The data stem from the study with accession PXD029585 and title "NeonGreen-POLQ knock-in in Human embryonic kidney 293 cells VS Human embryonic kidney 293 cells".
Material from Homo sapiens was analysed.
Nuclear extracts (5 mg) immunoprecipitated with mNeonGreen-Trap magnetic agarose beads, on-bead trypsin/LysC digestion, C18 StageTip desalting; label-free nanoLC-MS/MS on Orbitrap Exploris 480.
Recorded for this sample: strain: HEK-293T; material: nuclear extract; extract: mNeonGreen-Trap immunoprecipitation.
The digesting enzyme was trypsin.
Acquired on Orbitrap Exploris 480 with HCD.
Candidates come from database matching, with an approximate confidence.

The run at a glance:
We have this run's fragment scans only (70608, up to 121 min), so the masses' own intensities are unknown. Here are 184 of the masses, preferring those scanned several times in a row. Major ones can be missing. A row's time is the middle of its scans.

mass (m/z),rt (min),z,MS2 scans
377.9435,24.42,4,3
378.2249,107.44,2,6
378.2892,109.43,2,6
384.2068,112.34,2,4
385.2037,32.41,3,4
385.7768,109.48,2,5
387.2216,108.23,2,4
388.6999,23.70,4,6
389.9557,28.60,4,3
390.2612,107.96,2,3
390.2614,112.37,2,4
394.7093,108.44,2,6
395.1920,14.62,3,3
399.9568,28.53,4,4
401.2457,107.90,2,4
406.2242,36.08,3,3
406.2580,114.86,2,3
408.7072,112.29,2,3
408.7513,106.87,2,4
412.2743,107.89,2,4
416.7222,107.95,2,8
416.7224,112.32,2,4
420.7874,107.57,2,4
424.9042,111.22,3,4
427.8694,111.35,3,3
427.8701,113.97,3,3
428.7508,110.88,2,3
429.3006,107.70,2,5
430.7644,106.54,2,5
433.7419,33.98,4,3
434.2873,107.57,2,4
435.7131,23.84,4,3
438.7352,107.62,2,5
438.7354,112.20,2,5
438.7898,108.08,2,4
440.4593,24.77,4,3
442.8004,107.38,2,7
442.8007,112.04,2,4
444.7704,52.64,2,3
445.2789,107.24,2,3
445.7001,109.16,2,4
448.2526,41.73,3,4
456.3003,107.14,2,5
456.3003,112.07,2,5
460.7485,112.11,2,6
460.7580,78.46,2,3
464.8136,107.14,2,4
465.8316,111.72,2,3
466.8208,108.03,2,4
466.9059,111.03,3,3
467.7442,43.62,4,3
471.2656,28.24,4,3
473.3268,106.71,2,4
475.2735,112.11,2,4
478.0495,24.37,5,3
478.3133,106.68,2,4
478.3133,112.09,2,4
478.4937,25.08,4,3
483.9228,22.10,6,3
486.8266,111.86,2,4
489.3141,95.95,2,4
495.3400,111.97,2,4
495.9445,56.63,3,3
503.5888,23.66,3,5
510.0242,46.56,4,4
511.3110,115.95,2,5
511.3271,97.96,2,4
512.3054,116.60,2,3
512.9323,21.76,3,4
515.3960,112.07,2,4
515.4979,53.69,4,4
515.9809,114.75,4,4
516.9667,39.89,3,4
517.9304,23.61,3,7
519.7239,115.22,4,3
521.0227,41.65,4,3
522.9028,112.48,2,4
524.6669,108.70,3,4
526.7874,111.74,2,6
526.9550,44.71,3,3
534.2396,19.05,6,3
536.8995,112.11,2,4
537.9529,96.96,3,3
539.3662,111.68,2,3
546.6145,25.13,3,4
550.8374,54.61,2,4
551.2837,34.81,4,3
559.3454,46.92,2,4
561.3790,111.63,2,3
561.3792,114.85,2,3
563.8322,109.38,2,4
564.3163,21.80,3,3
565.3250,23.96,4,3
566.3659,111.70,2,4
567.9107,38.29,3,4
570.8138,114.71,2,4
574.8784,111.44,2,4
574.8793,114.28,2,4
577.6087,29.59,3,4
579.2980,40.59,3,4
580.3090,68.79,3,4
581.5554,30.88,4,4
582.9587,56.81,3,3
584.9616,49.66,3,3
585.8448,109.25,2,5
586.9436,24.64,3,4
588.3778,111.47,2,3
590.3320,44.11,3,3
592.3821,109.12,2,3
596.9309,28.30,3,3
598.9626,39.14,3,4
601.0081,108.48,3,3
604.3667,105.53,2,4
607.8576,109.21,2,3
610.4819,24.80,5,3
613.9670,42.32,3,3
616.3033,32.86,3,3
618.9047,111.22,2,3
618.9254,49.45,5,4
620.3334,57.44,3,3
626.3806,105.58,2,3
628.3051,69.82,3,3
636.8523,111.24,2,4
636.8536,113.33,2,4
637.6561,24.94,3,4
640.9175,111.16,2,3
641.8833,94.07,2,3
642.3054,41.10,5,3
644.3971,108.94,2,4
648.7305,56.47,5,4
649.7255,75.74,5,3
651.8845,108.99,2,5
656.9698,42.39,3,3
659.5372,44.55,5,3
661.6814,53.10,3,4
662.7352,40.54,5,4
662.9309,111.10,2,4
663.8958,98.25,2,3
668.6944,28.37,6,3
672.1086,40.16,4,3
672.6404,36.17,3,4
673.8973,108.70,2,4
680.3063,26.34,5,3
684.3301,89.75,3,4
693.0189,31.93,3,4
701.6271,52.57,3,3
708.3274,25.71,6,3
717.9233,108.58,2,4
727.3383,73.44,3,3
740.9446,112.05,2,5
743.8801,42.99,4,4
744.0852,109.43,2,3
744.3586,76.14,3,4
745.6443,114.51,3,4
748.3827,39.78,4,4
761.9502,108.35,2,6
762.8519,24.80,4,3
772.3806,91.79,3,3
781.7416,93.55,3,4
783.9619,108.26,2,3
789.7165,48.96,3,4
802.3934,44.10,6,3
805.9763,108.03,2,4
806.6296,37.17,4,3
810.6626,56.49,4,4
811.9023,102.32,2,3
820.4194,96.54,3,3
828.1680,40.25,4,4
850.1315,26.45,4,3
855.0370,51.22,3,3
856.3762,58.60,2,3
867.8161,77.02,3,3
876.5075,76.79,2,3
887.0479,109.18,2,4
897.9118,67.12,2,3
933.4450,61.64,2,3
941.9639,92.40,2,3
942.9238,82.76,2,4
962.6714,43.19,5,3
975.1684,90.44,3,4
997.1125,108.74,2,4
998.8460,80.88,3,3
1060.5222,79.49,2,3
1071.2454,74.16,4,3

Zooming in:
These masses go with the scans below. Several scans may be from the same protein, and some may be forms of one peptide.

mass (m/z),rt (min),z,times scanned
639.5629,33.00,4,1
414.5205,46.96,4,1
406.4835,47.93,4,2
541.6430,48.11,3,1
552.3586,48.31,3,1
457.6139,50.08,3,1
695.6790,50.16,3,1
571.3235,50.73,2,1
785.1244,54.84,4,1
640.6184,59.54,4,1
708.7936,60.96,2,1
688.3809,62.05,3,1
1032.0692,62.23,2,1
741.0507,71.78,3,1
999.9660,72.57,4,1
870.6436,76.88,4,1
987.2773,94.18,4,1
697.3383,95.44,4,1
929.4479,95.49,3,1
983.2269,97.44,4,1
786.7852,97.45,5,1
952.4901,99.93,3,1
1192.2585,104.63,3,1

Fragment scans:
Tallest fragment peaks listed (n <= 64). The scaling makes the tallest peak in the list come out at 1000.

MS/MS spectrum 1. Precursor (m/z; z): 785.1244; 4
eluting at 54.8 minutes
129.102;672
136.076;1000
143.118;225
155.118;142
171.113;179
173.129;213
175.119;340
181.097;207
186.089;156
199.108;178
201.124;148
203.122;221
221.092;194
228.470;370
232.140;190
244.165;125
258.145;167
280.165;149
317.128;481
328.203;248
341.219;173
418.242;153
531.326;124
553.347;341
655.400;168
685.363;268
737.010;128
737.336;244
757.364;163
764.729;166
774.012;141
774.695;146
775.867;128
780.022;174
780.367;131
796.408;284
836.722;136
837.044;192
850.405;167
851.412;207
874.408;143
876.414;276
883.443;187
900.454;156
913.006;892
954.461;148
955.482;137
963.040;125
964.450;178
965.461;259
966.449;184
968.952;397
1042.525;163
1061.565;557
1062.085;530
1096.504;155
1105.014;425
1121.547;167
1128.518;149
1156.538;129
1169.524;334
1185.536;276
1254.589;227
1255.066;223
Call: MGQLSLGLESGQGQGQHEESWQDVPQRR
Assignment confidence: 0.90
From: Histone-lysine N-methyltransferase 2B (KMT2B, Q9UMN6)
Peak identities: 175.119 -> y1, 258.145 -> SLG internal, 317.128 -> b3, 328.203 -> y5^2+, 655.400 -> y5, 737.010 -> y19^3+, 780.022 -> y20^3+, 836.722 -> y22^3+, 876.414 -> y14^2+, 968.952 -> y16^2+, 1096.504 -> y19-NH3^2+, 1105.014 -> y19^2+, 1169.524 -> y20^2+, 1254.589 -> y22^2+
Likely also present: YGYGYNGM(ox)DLSVGR (2+), giving 221.092 -> b2, 232.140 -> y2, 418.242 -> y4, 531.326 -> y5, 850.405 -> y8, 964.450 -> y9

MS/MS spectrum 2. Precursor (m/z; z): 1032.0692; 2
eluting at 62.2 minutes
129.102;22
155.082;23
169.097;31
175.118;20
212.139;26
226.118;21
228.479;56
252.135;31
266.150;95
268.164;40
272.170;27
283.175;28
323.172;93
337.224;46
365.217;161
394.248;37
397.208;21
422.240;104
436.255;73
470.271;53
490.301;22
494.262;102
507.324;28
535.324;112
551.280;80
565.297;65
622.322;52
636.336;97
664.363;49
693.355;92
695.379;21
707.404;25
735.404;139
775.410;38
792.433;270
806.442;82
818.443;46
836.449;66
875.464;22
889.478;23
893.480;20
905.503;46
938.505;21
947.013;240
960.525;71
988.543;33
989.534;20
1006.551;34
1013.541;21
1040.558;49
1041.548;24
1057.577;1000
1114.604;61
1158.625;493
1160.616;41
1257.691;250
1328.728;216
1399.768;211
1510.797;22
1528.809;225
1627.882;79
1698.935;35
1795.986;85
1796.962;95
Call: IGPPAVEAAVTPPAPPQPTPR
Assignment confidence: 0.99
From: Transcription factor Sp2 (SP2, Q02086)
Peak identities: 155.082 -> GP internal, 169.097 -> PA internal, 175.118 -> y1, 226.118 -> PQ internal, 252.135 -> GPP internal, 266.150 -> PPA internal, 268.164 -> b3, 272.170 -> y2, 323.172 -> PPQ internal, 337.224 -> a4, 365.217 -> b4, 397.208 -> PAVE internal, 436.255 -> b5, 470.271 -> y4, 494.262 -> PPAVE internal, 507.324 -> a6, 535.324 -> b6, 565.297 -> PPAVEA internal, 664.363 -> b7, 695.379 -> y6, 707.404 -> a8, 735.404 -> b8, 775.410 -> y7-NH3, 792.433 -> y7, 806.442 -> b9, 889.478 -> y18-H2O^2+, 905.503 -> b10, 938.505 -> y19-NH3^2+, 947.013 -> y19^2+, 960.525 -> y9, 988.543 -> b11-H2O, 1006.551 -> b11, 1040.558 -> y10-NH3, 1057.577 -> y10, 1158.625 -> y11, 1257.691 -> y12, 1328.728 -> y13, 1399.768 -> y14, 1510.797 -> y15-H2O, 1528.809 -> y15, 1627.882 -> y16

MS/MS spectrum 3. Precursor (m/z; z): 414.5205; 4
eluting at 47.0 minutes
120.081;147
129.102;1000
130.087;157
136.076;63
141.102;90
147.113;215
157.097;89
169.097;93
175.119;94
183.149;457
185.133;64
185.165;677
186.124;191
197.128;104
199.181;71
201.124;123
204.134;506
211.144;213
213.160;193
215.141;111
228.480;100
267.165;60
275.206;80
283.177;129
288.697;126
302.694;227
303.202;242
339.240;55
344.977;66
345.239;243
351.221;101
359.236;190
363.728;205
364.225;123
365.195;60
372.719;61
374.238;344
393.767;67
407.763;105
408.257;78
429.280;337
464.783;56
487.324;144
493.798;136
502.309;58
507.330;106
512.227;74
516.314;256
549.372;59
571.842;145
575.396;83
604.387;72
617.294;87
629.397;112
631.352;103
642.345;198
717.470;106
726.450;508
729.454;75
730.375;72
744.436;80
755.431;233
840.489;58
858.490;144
Call: no confident match
A peptide near this m/z would explain some peaks: VGVKEELLAVGK (3+), giving 147.113 -> y1, 157.097 -> b2, 204.134 -> y2, 303.202 -> y3, 374.238 -> y4, 487.324 -> y5, 642.345 -> b6, 729.454 -> y7, 755.431 -> b7, 858.490 -> y8

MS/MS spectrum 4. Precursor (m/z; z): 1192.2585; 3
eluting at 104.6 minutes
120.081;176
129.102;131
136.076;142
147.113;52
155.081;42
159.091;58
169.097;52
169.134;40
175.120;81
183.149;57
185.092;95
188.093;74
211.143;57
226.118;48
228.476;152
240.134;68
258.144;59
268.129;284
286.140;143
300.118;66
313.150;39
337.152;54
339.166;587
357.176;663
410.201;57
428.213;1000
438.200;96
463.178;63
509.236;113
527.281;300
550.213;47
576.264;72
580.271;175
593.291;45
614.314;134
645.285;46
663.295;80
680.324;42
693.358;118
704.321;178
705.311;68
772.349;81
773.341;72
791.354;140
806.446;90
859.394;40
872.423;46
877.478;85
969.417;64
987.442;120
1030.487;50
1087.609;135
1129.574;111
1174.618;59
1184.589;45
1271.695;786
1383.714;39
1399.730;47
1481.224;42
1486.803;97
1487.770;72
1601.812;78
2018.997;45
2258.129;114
Call: (ac)-AATAAVSPSDYLQPAASTTQDSQPSPLALLAATCSK
Assignment confidence: 0.99
From: Transcription factor Sp2 (SP2, Q02086)
Peak identities: 129.102 -> y1-H2O, 136.076 -> Y immonium, 147.113 -> y1, 169.097 -> PA internal, 183.149 -> PL-CO internal, 185.092 -> b2, 211.143 -> PL internal, 226.118 -> QP internal, 240.134 -> PAA internal, 258.144 -> a3, 268.129 -> b3-H2O, 286.140 -> b3, 300.118 -> PSD internal, 313.150 -> SQP internal, 337.152 -> y3, 339.166 -> b4-H2O, 357.176 -> b4, 410.201 -> b5-H2O, 428.213 -> b5, 438.200 -> y4, 463.178 -> PSDY internal, 509.236 -> y5, 527.281 -> b6, 576.264 -> PSDYL internal, 580.271 -> y6, 614.314 -> b7, 693.358 -> y7, 704.321 -> PSDYLQ internal, 806.446 -> y8, 877.478 -> y9, 1087.609 -> y11, 1129.574 -> y23^2+, 1184.589 -> y24-H2O^2+, 1271.695 -> y13, 1481.224 -> y29^2+, 1486.803 -> y15, 1601.812 -> y16, 2018.997 -> y20, 2258.129 -> y23

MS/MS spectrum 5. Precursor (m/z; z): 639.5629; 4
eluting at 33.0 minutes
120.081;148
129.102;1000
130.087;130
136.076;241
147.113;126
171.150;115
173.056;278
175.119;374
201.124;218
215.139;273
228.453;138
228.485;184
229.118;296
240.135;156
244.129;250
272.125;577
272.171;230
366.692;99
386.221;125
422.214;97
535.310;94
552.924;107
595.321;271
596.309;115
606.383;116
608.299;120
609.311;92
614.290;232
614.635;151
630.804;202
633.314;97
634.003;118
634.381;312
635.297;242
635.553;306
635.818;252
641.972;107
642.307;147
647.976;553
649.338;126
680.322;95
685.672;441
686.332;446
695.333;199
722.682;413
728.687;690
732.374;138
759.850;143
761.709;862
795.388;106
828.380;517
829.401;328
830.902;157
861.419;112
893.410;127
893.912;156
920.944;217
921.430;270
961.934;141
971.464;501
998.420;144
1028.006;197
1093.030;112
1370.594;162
Call: unassigned

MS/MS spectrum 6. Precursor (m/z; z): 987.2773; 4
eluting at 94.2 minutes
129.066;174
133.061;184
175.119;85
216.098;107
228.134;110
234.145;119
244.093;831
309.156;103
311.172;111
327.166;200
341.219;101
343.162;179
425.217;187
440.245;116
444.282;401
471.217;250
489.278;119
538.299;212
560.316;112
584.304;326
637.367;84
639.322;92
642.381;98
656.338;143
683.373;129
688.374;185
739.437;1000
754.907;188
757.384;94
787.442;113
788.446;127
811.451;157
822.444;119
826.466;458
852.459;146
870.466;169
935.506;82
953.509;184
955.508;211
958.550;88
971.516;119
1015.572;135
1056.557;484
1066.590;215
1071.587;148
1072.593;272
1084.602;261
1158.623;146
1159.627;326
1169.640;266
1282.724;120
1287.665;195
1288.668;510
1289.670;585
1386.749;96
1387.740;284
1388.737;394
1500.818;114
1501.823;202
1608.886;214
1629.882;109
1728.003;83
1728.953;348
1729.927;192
Call: LTGGGGNVTLTLPVNNLVNASDTGAPTQLLTESPPTPLSK with an M+1 precursor
Assignment confidence: 0.80
Other candidates: LTGGGGNVTLTLPVNNLVN(deam)ASDTGAPTQLLTESPPTPLSK, probability 0.05
Deamidation and a 13C precursor both add about 1 Da.
From: Transcription factor Sp2 (SP2, Q02086)
Peak identities (best match): 216.098 -> TGG internal, 234.145 -> y2, 309.156 -> PTQ-H2O internal, 311.172 -> b4-H2O, 327.166 -> PTQ internal, 425.217 -> b6-H2O, 444.282 -> y4, 538.299 -> PVNNL internal, 637.367 -> PVNNLV internal, 642.381 -> y6, 656.338 -> b8, 739.437 -> y7, 757.384 -> b9, 826.466 -> y8, 852.459 -> b10-H2O, 870.466 -> b10, 953.509 -> b11-H2O, 955.508 -> y9, 971.516 -> b11, 1056.557 -> y10, 1066.590 -> b12-H2O, 1084.602 -> b12, 1169.640 -> y11, 1282.724 -> y12, 1608.886 -> y15

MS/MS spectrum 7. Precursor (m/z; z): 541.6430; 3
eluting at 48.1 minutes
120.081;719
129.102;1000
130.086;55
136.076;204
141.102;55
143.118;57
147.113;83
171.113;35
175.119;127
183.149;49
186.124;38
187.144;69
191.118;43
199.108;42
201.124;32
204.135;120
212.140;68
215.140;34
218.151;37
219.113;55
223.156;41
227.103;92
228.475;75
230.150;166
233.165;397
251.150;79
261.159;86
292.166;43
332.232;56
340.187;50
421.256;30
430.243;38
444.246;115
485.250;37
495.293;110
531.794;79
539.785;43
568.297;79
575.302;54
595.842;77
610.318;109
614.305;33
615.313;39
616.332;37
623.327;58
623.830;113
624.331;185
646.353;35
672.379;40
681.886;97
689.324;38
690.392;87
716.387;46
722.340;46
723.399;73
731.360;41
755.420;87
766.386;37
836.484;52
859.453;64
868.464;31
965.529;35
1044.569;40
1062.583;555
Call: LFATKPELLDYKGK
Assignment confidence: 0.99
From: Zinc finger MYM-type protein 4 (ZMYM4, Q5VZL5)
Peak identities: 120.081 -> F immonium, 129.102 -> y1-H2O, 130.086 -> y1-NH3, 136.076 -> Y immonium, 147.113 -> y1, 186.124 -> y2-H2O, 191.118 -> FA-CO internal, 199.108 -> PE-CO internal, 204.135 -> y2, 212.140 -> TK-H2O internal, 219.113 -> FA internal, 227.103 -> PE internal, 230.150 -> TK internal, 233.165 -> a2, 261.159 -> b2, 292.166 -> YK internal, 332.232 -> y3, 340.187 -> PEL internal, 495.293 -> y4, 531.794 -> y9^2+, 568.297 -> PELLD internal, 595.842 -> y10^2+, 610.318 -> y5, 646.353 -> b11^2+, 681.886 -> y12^2+, 723.399 -> y6, 731.360 -> PELLDY internal, 755.420 -> y13^2+, 836.484 -> y7, 965.529 -> y8, 1044.569 -> y9-H2O, 1062.583 -> y9
Likely also present: AVLHPTAPLYDPEAK (3+), giving 171.113 -> b2, 218.151 -> y2, 421.256 -> b4, 444.246 -> y4, 690.392 -> b7, 722.340 -> y6

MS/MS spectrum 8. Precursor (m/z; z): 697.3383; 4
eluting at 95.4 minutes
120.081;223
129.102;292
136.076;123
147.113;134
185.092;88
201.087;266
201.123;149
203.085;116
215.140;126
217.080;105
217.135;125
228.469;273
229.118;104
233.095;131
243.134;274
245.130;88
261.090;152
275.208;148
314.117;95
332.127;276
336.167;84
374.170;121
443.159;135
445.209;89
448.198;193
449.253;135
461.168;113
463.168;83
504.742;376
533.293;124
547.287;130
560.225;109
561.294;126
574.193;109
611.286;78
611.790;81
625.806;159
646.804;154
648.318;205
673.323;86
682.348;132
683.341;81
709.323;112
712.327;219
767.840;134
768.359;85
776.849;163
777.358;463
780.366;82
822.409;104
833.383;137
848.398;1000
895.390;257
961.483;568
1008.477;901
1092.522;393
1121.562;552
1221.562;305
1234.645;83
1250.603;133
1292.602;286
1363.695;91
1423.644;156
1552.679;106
Call: LPTHPFEADLLEMAEMIAEDEEKK
Assignment confidence: 0.99
From: Zinc finger MYM-type protein 4 (ZMYM4, Q5VZL5)
Peak identities: 120.081 -> F immonium, 129.102 -> y1-H2O, 147.113 -> y1, 201.087 -> EA internal, 201.123 -> DL-CO internal, 203.085 -> MA internal, 215.140 -> LE-CO internal, 217.135 -> PF-CO internal, 229.118 -> DL internal, 233.095 -> EM-CO internal, 243.134 -> LE internal, 245.130 -> PF internal, 261.090 -> EM internal, 275.208 -> y2, 314.117 -> EMA-H2O internal, 332.127 -> EMA internal, 336.167 -> PTH internal, 374.170 -> PFE internal, 445.209 -> PFEA internal, 449.253 -> b4, 461.168 -> EMAE internal, 463.168 -> MAEM internal, 504.742 -> b9^2+, 533.293 -> y4, 611.286 -> y10^2+, 611.790 -> y10^2+ M+1, 646.804 -> y11^2+, 648.318 -> y5, 673.323 -> PFEADL internal, 682.348 -> b12^2+, 712.327 -> y12^2+, 767.840 -> y13-H2O^2+, 776.849 -> y13^2+, 777.358 -> y6, 822.409 -> b7, 833.383 -> y14^2+, 848.398 -> y7, 961.483 -> y8, 1008.477 -> b9, 1092.522 -> y9, 1121.562 -> b10, 1221.562 -> y10, 1234.645 -> b11, 1292.602 -> y11, 1363.695 -> b12, 1423.644 -> y12, 1552.679 -> y13

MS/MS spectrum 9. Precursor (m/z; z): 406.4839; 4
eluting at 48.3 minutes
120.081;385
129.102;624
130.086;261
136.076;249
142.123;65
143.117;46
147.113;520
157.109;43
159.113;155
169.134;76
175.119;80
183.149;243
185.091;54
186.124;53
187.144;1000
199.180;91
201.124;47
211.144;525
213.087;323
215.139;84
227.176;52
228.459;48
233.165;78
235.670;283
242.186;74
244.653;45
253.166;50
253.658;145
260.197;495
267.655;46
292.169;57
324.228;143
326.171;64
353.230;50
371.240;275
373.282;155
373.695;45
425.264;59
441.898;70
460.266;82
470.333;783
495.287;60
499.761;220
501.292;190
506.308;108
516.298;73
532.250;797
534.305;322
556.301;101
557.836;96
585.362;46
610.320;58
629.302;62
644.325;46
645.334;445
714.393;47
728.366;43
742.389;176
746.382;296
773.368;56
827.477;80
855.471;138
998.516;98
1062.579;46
The same neutral mass as scan 7, at another charge and at about the same time. The peaks in common include that scan's y1, y4, y5 and y9.
Call: LFATKPELLDYKGK
Assignment confidence: 0.90
From: Zinc finger MYM-type protein 4 (ZMYM4, Q5VZL5)
Peak identities: 120.081 -> F immonium, 129.102 -> y1-H2O, 130.086 -> y1-NH3, 136.076 -> Y immonium, 147.113 -> y1, 186.124 -> y2-H2O, 233.165 -> a2, 495.287 -> y4, 556.301 -> b10-NH3^2+, 610.320 -> y5, 1062.579 -> y9

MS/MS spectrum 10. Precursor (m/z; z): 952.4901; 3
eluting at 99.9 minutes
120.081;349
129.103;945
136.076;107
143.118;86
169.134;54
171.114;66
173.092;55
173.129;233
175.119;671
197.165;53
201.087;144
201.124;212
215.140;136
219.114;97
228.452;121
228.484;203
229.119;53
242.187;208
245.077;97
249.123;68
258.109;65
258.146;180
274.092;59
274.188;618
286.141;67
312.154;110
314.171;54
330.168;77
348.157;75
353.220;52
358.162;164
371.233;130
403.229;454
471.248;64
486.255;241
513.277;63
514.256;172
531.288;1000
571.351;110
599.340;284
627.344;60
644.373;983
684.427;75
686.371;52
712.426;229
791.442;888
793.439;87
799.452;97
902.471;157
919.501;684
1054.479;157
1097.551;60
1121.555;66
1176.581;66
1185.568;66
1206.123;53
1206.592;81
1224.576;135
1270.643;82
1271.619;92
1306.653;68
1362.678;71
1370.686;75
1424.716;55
Call: LKEDILSCTFAELSLGLCQFIQEVR
Assignment confidence: 0.98
From: Zinc finger MYM-type protein 4 (ZMYM4, Q5VZL5)
Peak identities: 120.081 -> F immonium, 143.118 -> LG-CO internal, 171.114 -> LG internal, 173.092 -> AE-CO internal, 173.129 -> LS-CO internal, 175.119 -> y1, 201.087 -> AE internal, 201.124 -> LS internal, 219.114 -> FA internal, 229.119 -> DI internal, 242.187 -> b2, 245.077 -> ED internal, 249.123 -> TF internal, 258.109 -> QE internal, 258.146 -> KE internal, 274.188 -> y2, 312.154 -> ELS-H2O internal, 314.171 -> AEL internal, 330.168 -> ELS internal, 348.157 -> FAE internal, 353.220 -> b3-H2O, 358.162 -> EDI internal, 371.233 -> b3, 403.229 -> y3, 471.248 -> EDIL internal, 486.255 -> b4, 513.277 -> y4-H2O, 531.288 -> y4, 599.340 -> b5, 627.344 -> y5-NH3, 644.373 -> y5, 684.427 -> a6, 712.426 -> b6, 791.442 -> y6, 799.452 -> b7, 902.471 -> b8, 919.501 -> y7, 1097.551 -> b20-H2O^2+

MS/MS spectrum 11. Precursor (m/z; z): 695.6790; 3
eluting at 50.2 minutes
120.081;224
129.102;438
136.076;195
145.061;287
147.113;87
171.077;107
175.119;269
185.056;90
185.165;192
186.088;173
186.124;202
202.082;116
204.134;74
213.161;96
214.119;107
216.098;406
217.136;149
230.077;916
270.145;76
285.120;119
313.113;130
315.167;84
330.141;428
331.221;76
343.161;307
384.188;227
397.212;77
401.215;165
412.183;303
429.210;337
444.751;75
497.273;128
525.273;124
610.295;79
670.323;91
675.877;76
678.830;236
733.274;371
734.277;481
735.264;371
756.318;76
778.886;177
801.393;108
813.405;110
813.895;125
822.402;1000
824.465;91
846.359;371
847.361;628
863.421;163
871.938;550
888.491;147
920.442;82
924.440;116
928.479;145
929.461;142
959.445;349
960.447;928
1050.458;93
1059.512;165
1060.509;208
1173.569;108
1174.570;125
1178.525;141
Call: DNLVSSIHTDDSLEVERR
Assignment confidence: 0.99
From: Zinc finger MYM-type protein 4 (ZMYM4, Q5VZL5)
Peak identities: 175.119 -> y1, 202.082 -> a2, 230.077 -> b2, 315.167 -> a3, 331.221 -> y2, 343.161 -> b3, 444.751 -> y7^2+, 610.295 -> y10^2+, 678.830 -> y11^2+, 778.886 -> y13^2+, 813.405 -> y14-H2O^2+, 813.895 -> y14-NH3^2+, 822.402 -> y14^2+, 863.421 -> y15-NH3^2+, 871.938 -> y15^2+, 888.491 -> y7, 928.479 -> y16^2+

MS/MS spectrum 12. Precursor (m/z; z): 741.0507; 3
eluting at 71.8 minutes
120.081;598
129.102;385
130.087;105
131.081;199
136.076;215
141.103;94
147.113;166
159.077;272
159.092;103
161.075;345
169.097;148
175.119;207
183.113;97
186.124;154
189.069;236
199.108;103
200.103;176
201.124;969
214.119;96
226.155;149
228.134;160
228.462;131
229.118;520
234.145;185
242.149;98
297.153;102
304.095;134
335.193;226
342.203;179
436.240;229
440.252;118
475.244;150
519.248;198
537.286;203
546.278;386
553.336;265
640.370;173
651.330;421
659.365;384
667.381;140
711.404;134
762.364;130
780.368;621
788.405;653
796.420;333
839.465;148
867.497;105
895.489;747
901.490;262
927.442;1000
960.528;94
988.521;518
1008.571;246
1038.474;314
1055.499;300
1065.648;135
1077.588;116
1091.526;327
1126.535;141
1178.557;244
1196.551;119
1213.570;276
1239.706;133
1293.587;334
Call: DILNPKDVISAQFENTTTSK
Assignment confidence: 0.99
From: Zinc finger MYM-type protein 4 (ZMYM4, Q5VZL5)
Peak identities: 120.081 -> F immonium, 129.102 -> y1-H2O, 130.087 -> y1-NH3, 131.081 -> SA-CO internal, 147.113 -> y1, 159.077 -> SA internal, 159.092 -> y3-H2O^2+, 200.103 -> AQ internal, 201.124 -> a2, 226.155 -> PK internal, 228.134 -> LN internal, 229.118 -> b2, 234.145 -> y2, 335.193 -> y3, 342.203 -> b3, 436.240 -> y4, 440.252 -> PKDV internal, 519.248 -> y9-H2O^2+, 537.286 -> y5, 553.336 -> PKDVI internal, 640.370 -> PKDVIS internal, 651.330 -> y6, 762.364 -> y7-H2O, 780.368 -> y7, 796.420 -> b7, 867.497 -> a8, 895.489 -> b8, 927.442 -> y8, 1008.571 -> b9, 1038.474 -> y9-NH3, 1055.499 -> y9, 1077.588 -> b10-H2O, 1126.535 -> y10, 1196.551 -> y11-NH3, 1213.570 -> y11
Likely also present: GMDSCSLEIANWR (2+), giving 175.119 -> y1, 189.069 -> b2, 304.095 -> b3, 475.244 -> y3, 546.278 -> y4, 659.365 -> y5, 788.405 -> y6, 901.490 -> y7, 988.521 -> y8, 1091.526 -> y9, 1178.557 -> y10, 1293.587 -> y11

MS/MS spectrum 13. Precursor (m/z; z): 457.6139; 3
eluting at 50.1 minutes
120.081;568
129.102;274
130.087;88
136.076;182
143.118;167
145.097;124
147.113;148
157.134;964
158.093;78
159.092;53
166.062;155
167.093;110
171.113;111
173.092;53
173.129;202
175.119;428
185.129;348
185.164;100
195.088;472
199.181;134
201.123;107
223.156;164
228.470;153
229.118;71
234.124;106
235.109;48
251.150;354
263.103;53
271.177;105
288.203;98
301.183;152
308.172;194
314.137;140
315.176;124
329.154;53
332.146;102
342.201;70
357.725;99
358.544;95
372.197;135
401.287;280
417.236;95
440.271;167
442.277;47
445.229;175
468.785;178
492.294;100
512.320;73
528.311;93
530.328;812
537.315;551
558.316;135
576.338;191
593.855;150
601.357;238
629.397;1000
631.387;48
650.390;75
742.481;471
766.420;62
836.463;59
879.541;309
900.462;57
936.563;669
Call: ALLHGHIVELLR
Assignment confidence: 0.99
From: Glycerol-3-phosphate acyltransferase 1, mitochondrial (GPAM, Q9HCL2)
Peak identities: 157.134 -> a2, 158.093 -> y1-NH3, 167.093 -> HG-CO internal, 175.119 -> y1, 185.129 -> b2, 195.088 -> HG internal, 201.123 -> VE-CO internal, 223.156 -> LH-CO internal, 229.118 -> VE internal, 251.150 -> LH internal, 271.177 -> y2-NH3, 288.203 -> y2, 308.172 -> LHG internal, 315.176 -> b6^2+, 332.146 -> HGH internal, 342.201 -> IVE internal, 358.544 -> y9^3+, 401.287 -> y3, 440.271 -> y7^2+, 445.229 -> LHGH internal, 468.785 -> y8^2+, 492.294 -> b5, 512.320 -> y4-H2O, 528.311 -> y9-H2O^2+, 530.328 -> y4, 537.315 -> y9^2+, 593.855 -> y10^2+, 629.397 -> y5, 742.481 -> y6, 879.541 -> y7, 936.563 -> y8

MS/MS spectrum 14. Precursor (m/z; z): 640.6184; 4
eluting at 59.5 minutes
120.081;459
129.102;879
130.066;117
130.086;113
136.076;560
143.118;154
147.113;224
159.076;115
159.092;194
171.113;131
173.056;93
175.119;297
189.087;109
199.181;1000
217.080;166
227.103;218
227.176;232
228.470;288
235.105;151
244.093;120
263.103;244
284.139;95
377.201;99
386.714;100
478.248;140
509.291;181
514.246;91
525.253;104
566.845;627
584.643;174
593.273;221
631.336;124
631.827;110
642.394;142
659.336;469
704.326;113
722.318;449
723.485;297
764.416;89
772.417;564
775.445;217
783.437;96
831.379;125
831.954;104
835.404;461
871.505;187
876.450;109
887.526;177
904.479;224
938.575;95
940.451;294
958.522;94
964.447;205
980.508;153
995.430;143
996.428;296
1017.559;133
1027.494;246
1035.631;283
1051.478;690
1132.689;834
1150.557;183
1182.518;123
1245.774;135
Call: IIGDASTQTDALKLPPSQPPRLLK
Assignment confidence: 0.90
From: Zinc finger MYM-type protein 4 (ZMYM4, Q5VZL5)
Peak identities: 129.102 -> y1-H2O, 130.086 -> y1-NH3, 147.113 -> y1, 199.181 -> a2, 227.176 -> b2, 244.093 -> GDA internal, 566.845 -> y10^2+, 723.485 -> y6, 887.526 -> y16^2+, 938.575 -> y8, 958.522 -> b19-H2O^2+, 1035.631 -> y9, 1132.689 -> y10, 1245.774 -> y11
Likely also present: NKESSLLVSELEDTTEK (3+), giving 377.201 -> y3, 478.248 -> y4, 593.273 -> y5, 659.336 -> b6, 722.318 -> y6, 772.417 -> b7, 835.404 -> y7, 964.447 -> y8, 1051.478 -> y9

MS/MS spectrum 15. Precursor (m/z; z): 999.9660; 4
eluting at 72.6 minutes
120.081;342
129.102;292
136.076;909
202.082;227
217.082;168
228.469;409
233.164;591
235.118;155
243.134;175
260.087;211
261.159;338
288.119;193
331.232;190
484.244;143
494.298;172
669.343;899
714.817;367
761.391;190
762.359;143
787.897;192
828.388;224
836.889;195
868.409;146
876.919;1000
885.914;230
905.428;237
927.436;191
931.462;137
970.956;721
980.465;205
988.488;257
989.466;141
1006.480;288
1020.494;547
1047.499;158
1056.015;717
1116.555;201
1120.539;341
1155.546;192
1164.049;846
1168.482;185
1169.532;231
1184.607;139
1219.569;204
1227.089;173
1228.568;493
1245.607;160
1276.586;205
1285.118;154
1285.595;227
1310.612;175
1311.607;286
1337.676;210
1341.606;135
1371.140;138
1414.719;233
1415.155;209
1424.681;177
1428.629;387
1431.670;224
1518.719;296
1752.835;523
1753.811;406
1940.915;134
Call: IFEKDQGSTYSGDLESEAVSTPHSWEEELNHYALK
Assignment confidence: 0.99
From: Zinc finger MYM-type protein 4 (ZMYM4, Q5VZL5)
Peak identities: 120.081 -> F immonium, 129.102 -> y1-H2O, 136.076 -> Y immonium, 217.082 -> ES internal, 233.164 -> a2, 235.118 -> PH internal, 243.134 -> LE internal, 260.087 -> SGD internal, 261.159 -> b2, 288.119 -> SEA internal, 331.232 -> y3, 494.298 -> y4, 714.817 -> b13^2+, 761.391 -> b6, 762.359 -> b14-H2O^2+, 828.388 -> y13^2+, 868.409 -> y14-NH3^2+, 876.919 -> y14^2+, 905.428 -> b8, 927.436 -> y15^2+, 970.956 -> y16^2+, 988.488 -> b9-H2O, 989.466 -> b9-NH3, 1006.480 -> b9, 1020.494 -> y17^2+, 1047.499 -> y18-NH3^2+, 1056.015 -> y18^2+, 1116.555 -> y9, 1120.539 -> y19^2+, 1155.546 -> y20-NH3^2+, 1164.049 -> y20^2+, 1169.532 -> b10, 1219.569 -> y21-H2O^2+, 1228.568 -> y21^2+, 1245.607 -> y10, 1276.586 -> y22-NH3^2+, 1285.118 -> y22^2+, 1371.140 -> y24^2+, 1428.629 -> b13, 1431.670 -> y11, 1518.719 -> y12, 1752.835 -> y14, 1940.915 -> y16

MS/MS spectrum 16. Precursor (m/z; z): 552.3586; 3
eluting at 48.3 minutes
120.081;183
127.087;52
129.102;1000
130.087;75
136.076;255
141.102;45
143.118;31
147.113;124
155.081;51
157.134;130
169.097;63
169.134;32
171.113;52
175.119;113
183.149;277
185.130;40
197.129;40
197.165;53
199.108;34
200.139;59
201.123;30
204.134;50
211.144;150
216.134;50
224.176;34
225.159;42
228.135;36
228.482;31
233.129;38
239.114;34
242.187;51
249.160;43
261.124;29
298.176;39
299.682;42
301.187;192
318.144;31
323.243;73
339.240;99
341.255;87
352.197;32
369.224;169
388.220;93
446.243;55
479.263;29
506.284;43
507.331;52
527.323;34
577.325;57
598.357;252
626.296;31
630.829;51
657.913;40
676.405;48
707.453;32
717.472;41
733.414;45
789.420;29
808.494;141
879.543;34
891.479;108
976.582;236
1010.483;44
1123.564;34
Call: KLVPIKPAPLPLSPGK
Assignment confidence: 0.99
From: Transcription factor Sp2 (SP2, Q02086)
Peak identities: 129.102 -> y1-H2O, 130.087 -> y1-NH3, 147.113 -> y1, 204.134 -> y2, 211.144 -> b4-NH3^2+, 224.176 -> b2-H2O, 225.159 -> b2-NH3, 242.187 -> b2, 298.176 -> PLS internal, 299.682 -> y6^2+, 301.187 -> y3, 323.243 -> b3-H2O, 339.240 -> PIK internal, 341.255 -> b3, 388.220 -> y4, 507.331 -> PIKPA internal, 598.357 -> y6, 657.913 -> y13^2+, 717.472 -> b14-H2O^2+, 808.494 -> y8, 976.582 -> y10

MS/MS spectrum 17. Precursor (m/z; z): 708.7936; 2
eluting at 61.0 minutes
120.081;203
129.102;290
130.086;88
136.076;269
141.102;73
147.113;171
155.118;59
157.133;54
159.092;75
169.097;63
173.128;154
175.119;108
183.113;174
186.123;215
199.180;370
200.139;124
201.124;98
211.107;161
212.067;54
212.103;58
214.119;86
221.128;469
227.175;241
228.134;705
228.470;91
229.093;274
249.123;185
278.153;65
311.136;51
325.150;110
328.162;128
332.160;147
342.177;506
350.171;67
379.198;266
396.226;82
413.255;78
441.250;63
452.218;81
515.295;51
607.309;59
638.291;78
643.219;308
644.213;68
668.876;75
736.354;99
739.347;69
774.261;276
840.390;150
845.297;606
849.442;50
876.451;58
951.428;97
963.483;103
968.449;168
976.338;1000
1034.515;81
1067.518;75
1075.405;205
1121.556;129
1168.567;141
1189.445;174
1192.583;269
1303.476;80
Call: INNVMAM(ox)CE(-h2o)YCK
Assignment confidence: 0.85
From: Zinc finger MYM-type protein 4 (ZMYM4, Q5VZL5)
Peak identities: 129.102 -> y1-H2O, 130.086 -> y1-NH3, 136.076 -> Y immonium, 147.113 -> y1, 186.123 -> NV-CO internal, 200.139 -> a2, 211.107 -> b2-NH3, 214.119 -> NV internal, 228.134 -> b2, 229.093 -> NN internal, 325.150 -> b3-NH3, 328.162 -> NNV internal, 342.177 -> b3, 774.261 -> y6, 845.297 -> y7, 976.338 -> y8, 1075.405 -> y9, 1189.445 -> y10

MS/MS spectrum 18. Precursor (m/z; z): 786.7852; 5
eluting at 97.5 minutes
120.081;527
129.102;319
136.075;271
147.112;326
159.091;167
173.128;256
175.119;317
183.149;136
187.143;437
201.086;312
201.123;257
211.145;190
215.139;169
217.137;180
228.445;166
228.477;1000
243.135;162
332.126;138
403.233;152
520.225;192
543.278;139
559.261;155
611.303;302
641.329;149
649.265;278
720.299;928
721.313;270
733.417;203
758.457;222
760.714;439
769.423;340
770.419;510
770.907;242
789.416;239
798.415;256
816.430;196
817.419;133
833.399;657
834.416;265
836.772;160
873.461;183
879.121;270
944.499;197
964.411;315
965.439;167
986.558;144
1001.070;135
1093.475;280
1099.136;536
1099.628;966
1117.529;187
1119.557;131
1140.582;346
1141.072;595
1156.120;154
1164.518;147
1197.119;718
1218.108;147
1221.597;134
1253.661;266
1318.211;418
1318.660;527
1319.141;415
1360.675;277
Call: VTESIEDIKEKLPTHPFEADLLEMAEMIAEDEEK
Assignment confidence: 0.90
From: Zinc finger MYM-type protein 4 (ZMYM4, Q5VZL5)
Peak identities: 120.081 -> F immonium, 129.102 -> y1-H2O, 147.112 -> y1, 173.128 -> a2, 201.123 -> b2, 332.126 -> EMA internal, 520.225 -> y4, 649.265 -> y5, 720.299 -> y6, 760.714 -> b20^3+, 798.415 -> b21^3+, 833.399 -> y7, 879.121 -> b23^3+, 964.411 -> y8, 1093.475 -> y9, 1140.582 -> b20^2+, 1164.518 -> y10, 1197.119 -> b21^2+, 1253.661 -> b22^2+

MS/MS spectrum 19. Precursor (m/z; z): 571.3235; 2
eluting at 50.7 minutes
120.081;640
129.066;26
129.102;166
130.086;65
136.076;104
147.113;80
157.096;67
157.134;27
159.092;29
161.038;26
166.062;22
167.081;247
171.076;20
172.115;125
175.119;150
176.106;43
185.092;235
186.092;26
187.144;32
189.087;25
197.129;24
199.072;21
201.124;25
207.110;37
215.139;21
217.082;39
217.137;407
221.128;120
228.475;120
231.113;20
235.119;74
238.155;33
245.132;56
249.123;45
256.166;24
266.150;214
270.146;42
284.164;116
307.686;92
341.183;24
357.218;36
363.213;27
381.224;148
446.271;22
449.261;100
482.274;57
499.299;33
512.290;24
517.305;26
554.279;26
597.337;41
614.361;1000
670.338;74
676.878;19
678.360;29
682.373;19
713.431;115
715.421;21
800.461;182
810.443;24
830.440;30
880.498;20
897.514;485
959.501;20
Call: MLPSVPATAVR
Assignment confidence: 0.99
From: Zinc finger MYM-type protein 4 (ZMYM4, Q5VZL5)
Peak identities: 157.096 -> PS-CO internal, 167.081 -> PS-H2O internal, 175.119 -> y1, 185.092 -> PS internal, 197.129 -> VP internal, 217.137 -> a2, 245.132 -> b2, 270.146 -> PAT internal, 307.686 -> y6^2+, 341.183 -> PATA internal, 357.218 -> y7^2+, 446.271 -> y4, 449.261 -> y9^2+, 499.299 -> y5-H2O, 517.305 -> y5, 597.337 -> y6-NH3, 614.361 -> y6, 678.360 -> b7-H2O, 713.431 -> y7, 800.461 -> y8, 880.498 -> y9-NH3, 897.514 -> y9

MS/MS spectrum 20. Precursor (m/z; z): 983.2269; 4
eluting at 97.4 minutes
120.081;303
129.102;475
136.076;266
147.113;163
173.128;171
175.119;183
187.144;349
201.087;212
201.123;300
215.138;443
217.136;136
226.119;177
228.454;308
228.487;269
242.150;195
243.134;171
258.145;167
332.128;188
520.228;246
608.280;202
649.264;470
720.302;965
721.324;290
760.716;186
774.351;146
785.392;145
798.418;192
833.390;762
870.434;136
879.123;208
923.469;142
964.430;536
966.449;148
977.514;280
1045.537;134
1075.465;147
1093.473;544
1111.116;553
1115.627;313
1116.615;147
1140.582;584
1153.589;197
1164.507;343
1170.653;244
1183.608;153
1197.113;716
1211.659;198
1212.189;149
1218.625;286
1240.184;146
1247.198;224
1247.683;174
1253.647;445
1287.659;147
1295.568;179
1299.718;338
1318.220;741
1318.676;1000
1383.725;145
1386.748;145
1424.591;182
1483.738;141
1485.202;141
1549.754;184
The same neutral mass as scan 18, in a different charge state and at about the same time. Shared peaks include scan 18's y1, y4, y5, y6, y7, y8, y9 and y10.
Call: VTESIEDIKEKLPTHPFEADLLEMAEMIAEDEEK
Assignment confidence: 0.90
From: Zinc finger MYM-type protein 4 (ZMYM4, Q5VZL5)
Peak identities: 120.081 -> F immonium, 129.102 -> y1-H2O, 147.113 -> y1, 173.128 -> a2, 201.087 -> EA internal, 201.123 -> b2, 215.138 -> IE-CO internal, 243.134 -> IE internal, 258.145 -> y2-H2O, 332.128 -> EMA internal, 520.228 -> y4, 649.264 -> y5, 720.302 -> y6, 760.716 -> b20^3+, 774.351 -> b7, 798.418 -> b21^3+, 833.390 -> y7, 879.123 -> b23^3+, 964.430 -> y8, 1075.465 -> y9-H2O, 1093.473 -> y9, 1140.582 -> b20^2+, 1164.507 -> y10, 1197.113 -> b21^2+, 1253.647 -> b22^2+, 1424.591 -> y12, 1483.738 -> b26^2+

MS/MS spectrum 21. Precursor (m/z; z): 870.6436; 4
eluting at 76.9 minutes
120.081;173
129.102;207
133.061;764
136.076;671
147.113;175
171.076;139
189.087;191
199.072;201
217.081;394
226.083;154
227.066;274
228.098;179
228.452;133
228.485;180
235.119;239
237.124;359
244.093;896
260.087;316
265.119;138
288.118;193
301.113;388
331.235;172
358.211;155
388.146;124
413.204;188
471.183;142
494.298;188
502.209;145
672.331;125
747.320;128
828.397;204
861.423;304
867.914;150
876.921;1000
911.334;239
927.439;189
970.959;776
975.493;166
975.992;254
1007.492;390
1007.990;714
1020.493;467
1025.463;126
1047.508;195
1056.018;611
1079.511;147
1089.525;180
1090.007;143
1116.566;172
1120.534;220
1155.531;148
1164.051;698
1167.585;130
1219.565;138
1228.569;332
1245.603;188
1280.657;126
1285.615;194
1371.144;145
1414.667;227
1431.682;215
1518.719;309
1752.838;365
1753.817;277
Compared with scan 15, this peptide measures about 517.29 Da lighter. Recurring here: scan 15's y15^2+, y16^2+, y17^2+, y18^2+, y19^2+, y20^2+, y21^2+ and y24^2+. Shifted by that mass: that scan's b8 to 388.146 (b4 here), b13 to 911.334 (b9 here).
Call: DQGSTYSGDLESEAVSTPHSWEEELNHYALK
Assignment confidence: 0.99
From: Zinc finger MYM-type protein 4 (ZMYM4, Q5VZL5)
Peak identities: 129.102 -> y1-H2O, 136.076 -> Y immonium, 147.113 -> y1, 171.076 -> ST-H2O internal, 189.087 -> ST internal, 199.072 -> ES-H2O internal, 217.081 -> ES internal, 226.083 -> b2-H2O, 227.066 -> b2-NH3, 235.119 -> PH internal, 237.124 -> TY-CO internal, 244.093 -> b2, 260.087 -> SGD internal, 265.119 -> TY internal, 288.118 -> SEA internal, 301.113 -> b3, 331.235 -> y3, 388.146 -> b4, 471.183 -> b5-H2O, 494.298 -> y4, 828.397 -> y13^2+, 867.914 -> y14-H2O^2+, 876.921 -> y14^2+, 911.334 -> b9, 927.439 -> y15^2+, 970.959 -> y16^2+, 1020.493 -> y17^2+, 1047.508 -> y18-NH3^2+, 1056.018 -> y18^2+, 1116.566 -> y9, 1120.534 -> y19^2+, 1155.531 -> y20-NH3^2+, 1164.051 -> y20^2+, 1219.565 -> y21-H2O^2+, 1228.569 -> y21^2+, 1245.603 -> y10, 1371.144 -> y24^2+, 1414.667 -> y25^2+, 1431.682 -> y11, 1518.719 -> y12, 1752.838 -> y14

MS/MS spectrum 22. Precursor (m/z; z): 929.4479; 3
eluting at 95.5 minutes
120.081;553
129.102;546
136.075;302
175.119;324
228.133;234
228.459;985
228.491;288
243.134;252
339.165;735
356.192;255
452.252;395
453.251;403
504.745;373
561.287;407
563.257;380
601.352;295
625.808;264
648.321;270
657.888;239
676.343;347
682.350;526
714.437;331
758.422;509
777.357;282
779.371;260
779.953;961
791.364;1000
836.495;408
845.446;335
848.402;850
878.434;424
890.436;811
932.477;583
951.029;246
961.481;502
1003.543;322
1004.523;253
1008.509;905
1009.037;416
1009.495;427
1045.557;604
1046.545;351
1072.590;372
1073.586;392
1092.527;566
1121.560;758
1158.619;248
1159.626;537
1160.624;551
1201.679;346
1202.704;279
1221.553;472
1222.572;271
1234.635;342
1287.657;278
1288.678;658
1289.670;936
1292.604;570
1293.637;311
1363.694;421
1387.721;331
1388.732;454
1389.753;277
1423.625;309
The same neutral mass as scan 8, in a different charge state and at about the same time. Recurring here: scan 8's y5, y6, y7, y8, y9, y10, y11 and y12.
Call: LPTHPFEADLLEMAEMIAEDEEKK
Assignment confidence: 0.90
From: Zinc finger MYM-type protein 4 (ZMYM4, Q5VZL5)
Peak identities: 120.081 -> F immonium, 129.102 -> y1-H2O, 504.745 -> b9^2+, 561.287 -> b10^2+, 648.321 -> y5, 682.350 -> b12^2+, 777.357 -> y6, 848.402 -> y7, 961.481 -> y8, 1092.527 -> y9, 1121.560 -> b10, 1221.553 -> y10, 1234.635 -> b11, 1292.604 -> y11, 1363.694 -> b12, 1423.625 -> y12

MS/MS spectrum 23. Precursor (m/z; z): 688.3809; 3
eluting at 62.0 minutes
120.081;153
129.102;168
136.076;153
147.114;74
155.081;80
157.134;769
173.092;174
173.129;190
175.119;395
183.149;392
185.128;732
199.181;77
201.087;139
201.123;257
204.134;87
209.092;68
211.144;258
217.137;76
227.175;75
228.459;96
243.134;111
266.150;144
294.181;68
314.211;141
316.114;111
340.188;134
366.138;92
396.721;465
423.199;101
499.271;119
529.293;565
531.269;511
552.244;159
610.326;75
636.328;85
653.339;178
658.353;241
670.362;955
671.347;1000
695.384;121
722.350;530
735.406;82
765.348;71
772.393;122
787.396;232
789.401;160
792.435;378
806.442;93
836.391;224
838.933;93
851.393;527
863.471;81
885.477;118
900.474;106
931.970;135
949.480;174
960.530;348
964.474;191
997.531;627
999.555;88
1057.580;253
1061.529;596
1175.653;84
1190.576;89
Same neutral mass as scan 2, in a different charge state and at about the same time. Shared peaks include scan 2's b8, b9, y1, y6, y7, y9 and y10.
Call: IGPPAVEAAVTPPAPPQPTPR
Assignment confidence: 0.90
From: Transcription factor Sp2 (SP2, Q02086)
Peak identities: 175.119 -> y1, 396.721 -> y7^2+, 529.293 -> y10^2+, 695.384 -> y6, 735.406 -> b8, 792.435 -> y7, 806.442 -> b9, 863.471 -> y8, 960.530 -> y9, 1057.580 -> y10
Likely also present: ALEPLEGLETM(ox)R (2+), giving 185.128 -> b2, 423.199 -> y3, 552.244 -> y4, 722.350 -> y6, 851.393 -> y7, 964.474 -> y8, 1061.529 -> y9, 1190.576 -> y10

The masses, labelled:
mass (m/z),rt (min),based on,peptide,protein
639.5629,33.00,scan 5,unknown,-
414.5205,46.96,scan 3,unknown,-
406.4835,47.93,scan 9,LFATKPELLDYKGK,ZMYM4
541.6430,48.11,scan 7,LFATKPELLDYKGK,ZMYM4
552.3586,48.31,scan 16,KLVPIKPAPLPLSPGK,SP2
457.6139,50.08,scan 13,ALLHGHIVELLR,GPAM
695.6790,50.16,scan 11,DNLVSSIHTDDSLEVERR,ZMYM4
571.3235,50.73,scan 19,MLPSVPATAVR,ZMYM4
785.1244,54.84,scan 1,MGQLSLGLESGQGQGQHEESWQDVPQRR,KMT2B
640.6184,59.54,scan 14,IIGDASTQTDALKLPPSQPPRLLK,ZMYM4
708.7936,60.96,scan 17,INNVMAM(ox)CE(-h2o)YCK,ZMYM4
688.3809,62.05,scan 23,IGPPAVEAAVTPPAPPQPTPR,SP2
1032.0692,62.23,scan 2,IGPPAVEAAVTPPAPPQPTPR,SP2
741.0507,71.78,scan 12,DILNPKDVISAQFENTTTSK,ZMYM4
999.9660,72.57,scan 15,IFEKDQGSTYSGDLESEAVSTPHSWEEELNHYALK,ZMYM4
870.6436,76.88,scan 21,DQGSTYSGDLESEAVSTPHSWEEELNHYALK,ZMYM4
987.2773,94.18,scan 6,LTGGGGNVTLTLPVNNLVNASDTGAPTQLLTESPPTPLSK with an M+1 precursor (uncertain),SP2
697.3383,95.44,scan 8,LPTHPFEADLLEMAEMIAEDEEKK,ZMYM4
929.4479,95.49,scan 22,LPTHPFEADLLEMAEMIAEDEEKK,ZMYM4
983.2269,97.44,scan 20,VTESIEDIKEKLPTHPFEADLLEMAEMIAEDEEK,ZMYM4
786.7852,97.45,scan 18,VTESIEDIKEKLPTHPFEADLLEMAEMIAEDEEK,ZMYM4
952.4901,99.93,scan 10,LKEDILSCTFAELSLGLCQFIQEVR,ZMYM4
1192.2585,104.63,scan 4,(ac)-AATAAVSPSDYLQPAASTTQDSQPSPLALLAATCSK,SP2

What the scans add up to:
- Scans 2, 4, 6, 16 and 23: 4 peptides of Transcription factor Sp2 (SP2, Q02086). These scans cover residues 9-81 and 203-242 of its 613 residues.
- Scans 7, 8, 9, 10, 11, 12, 14, 15, 17, 18, 19, 20, 21 and 22: 11 peptides of Zinc finger MYM-type protein 4 (ZMYM4, Q5VZL5). These scans cover residues 99-116, 328-338, 395-414, 693-706, 722-733, 919-942, 1027-1061, 1081-1115 and 1271-1295 of its 1548 residues.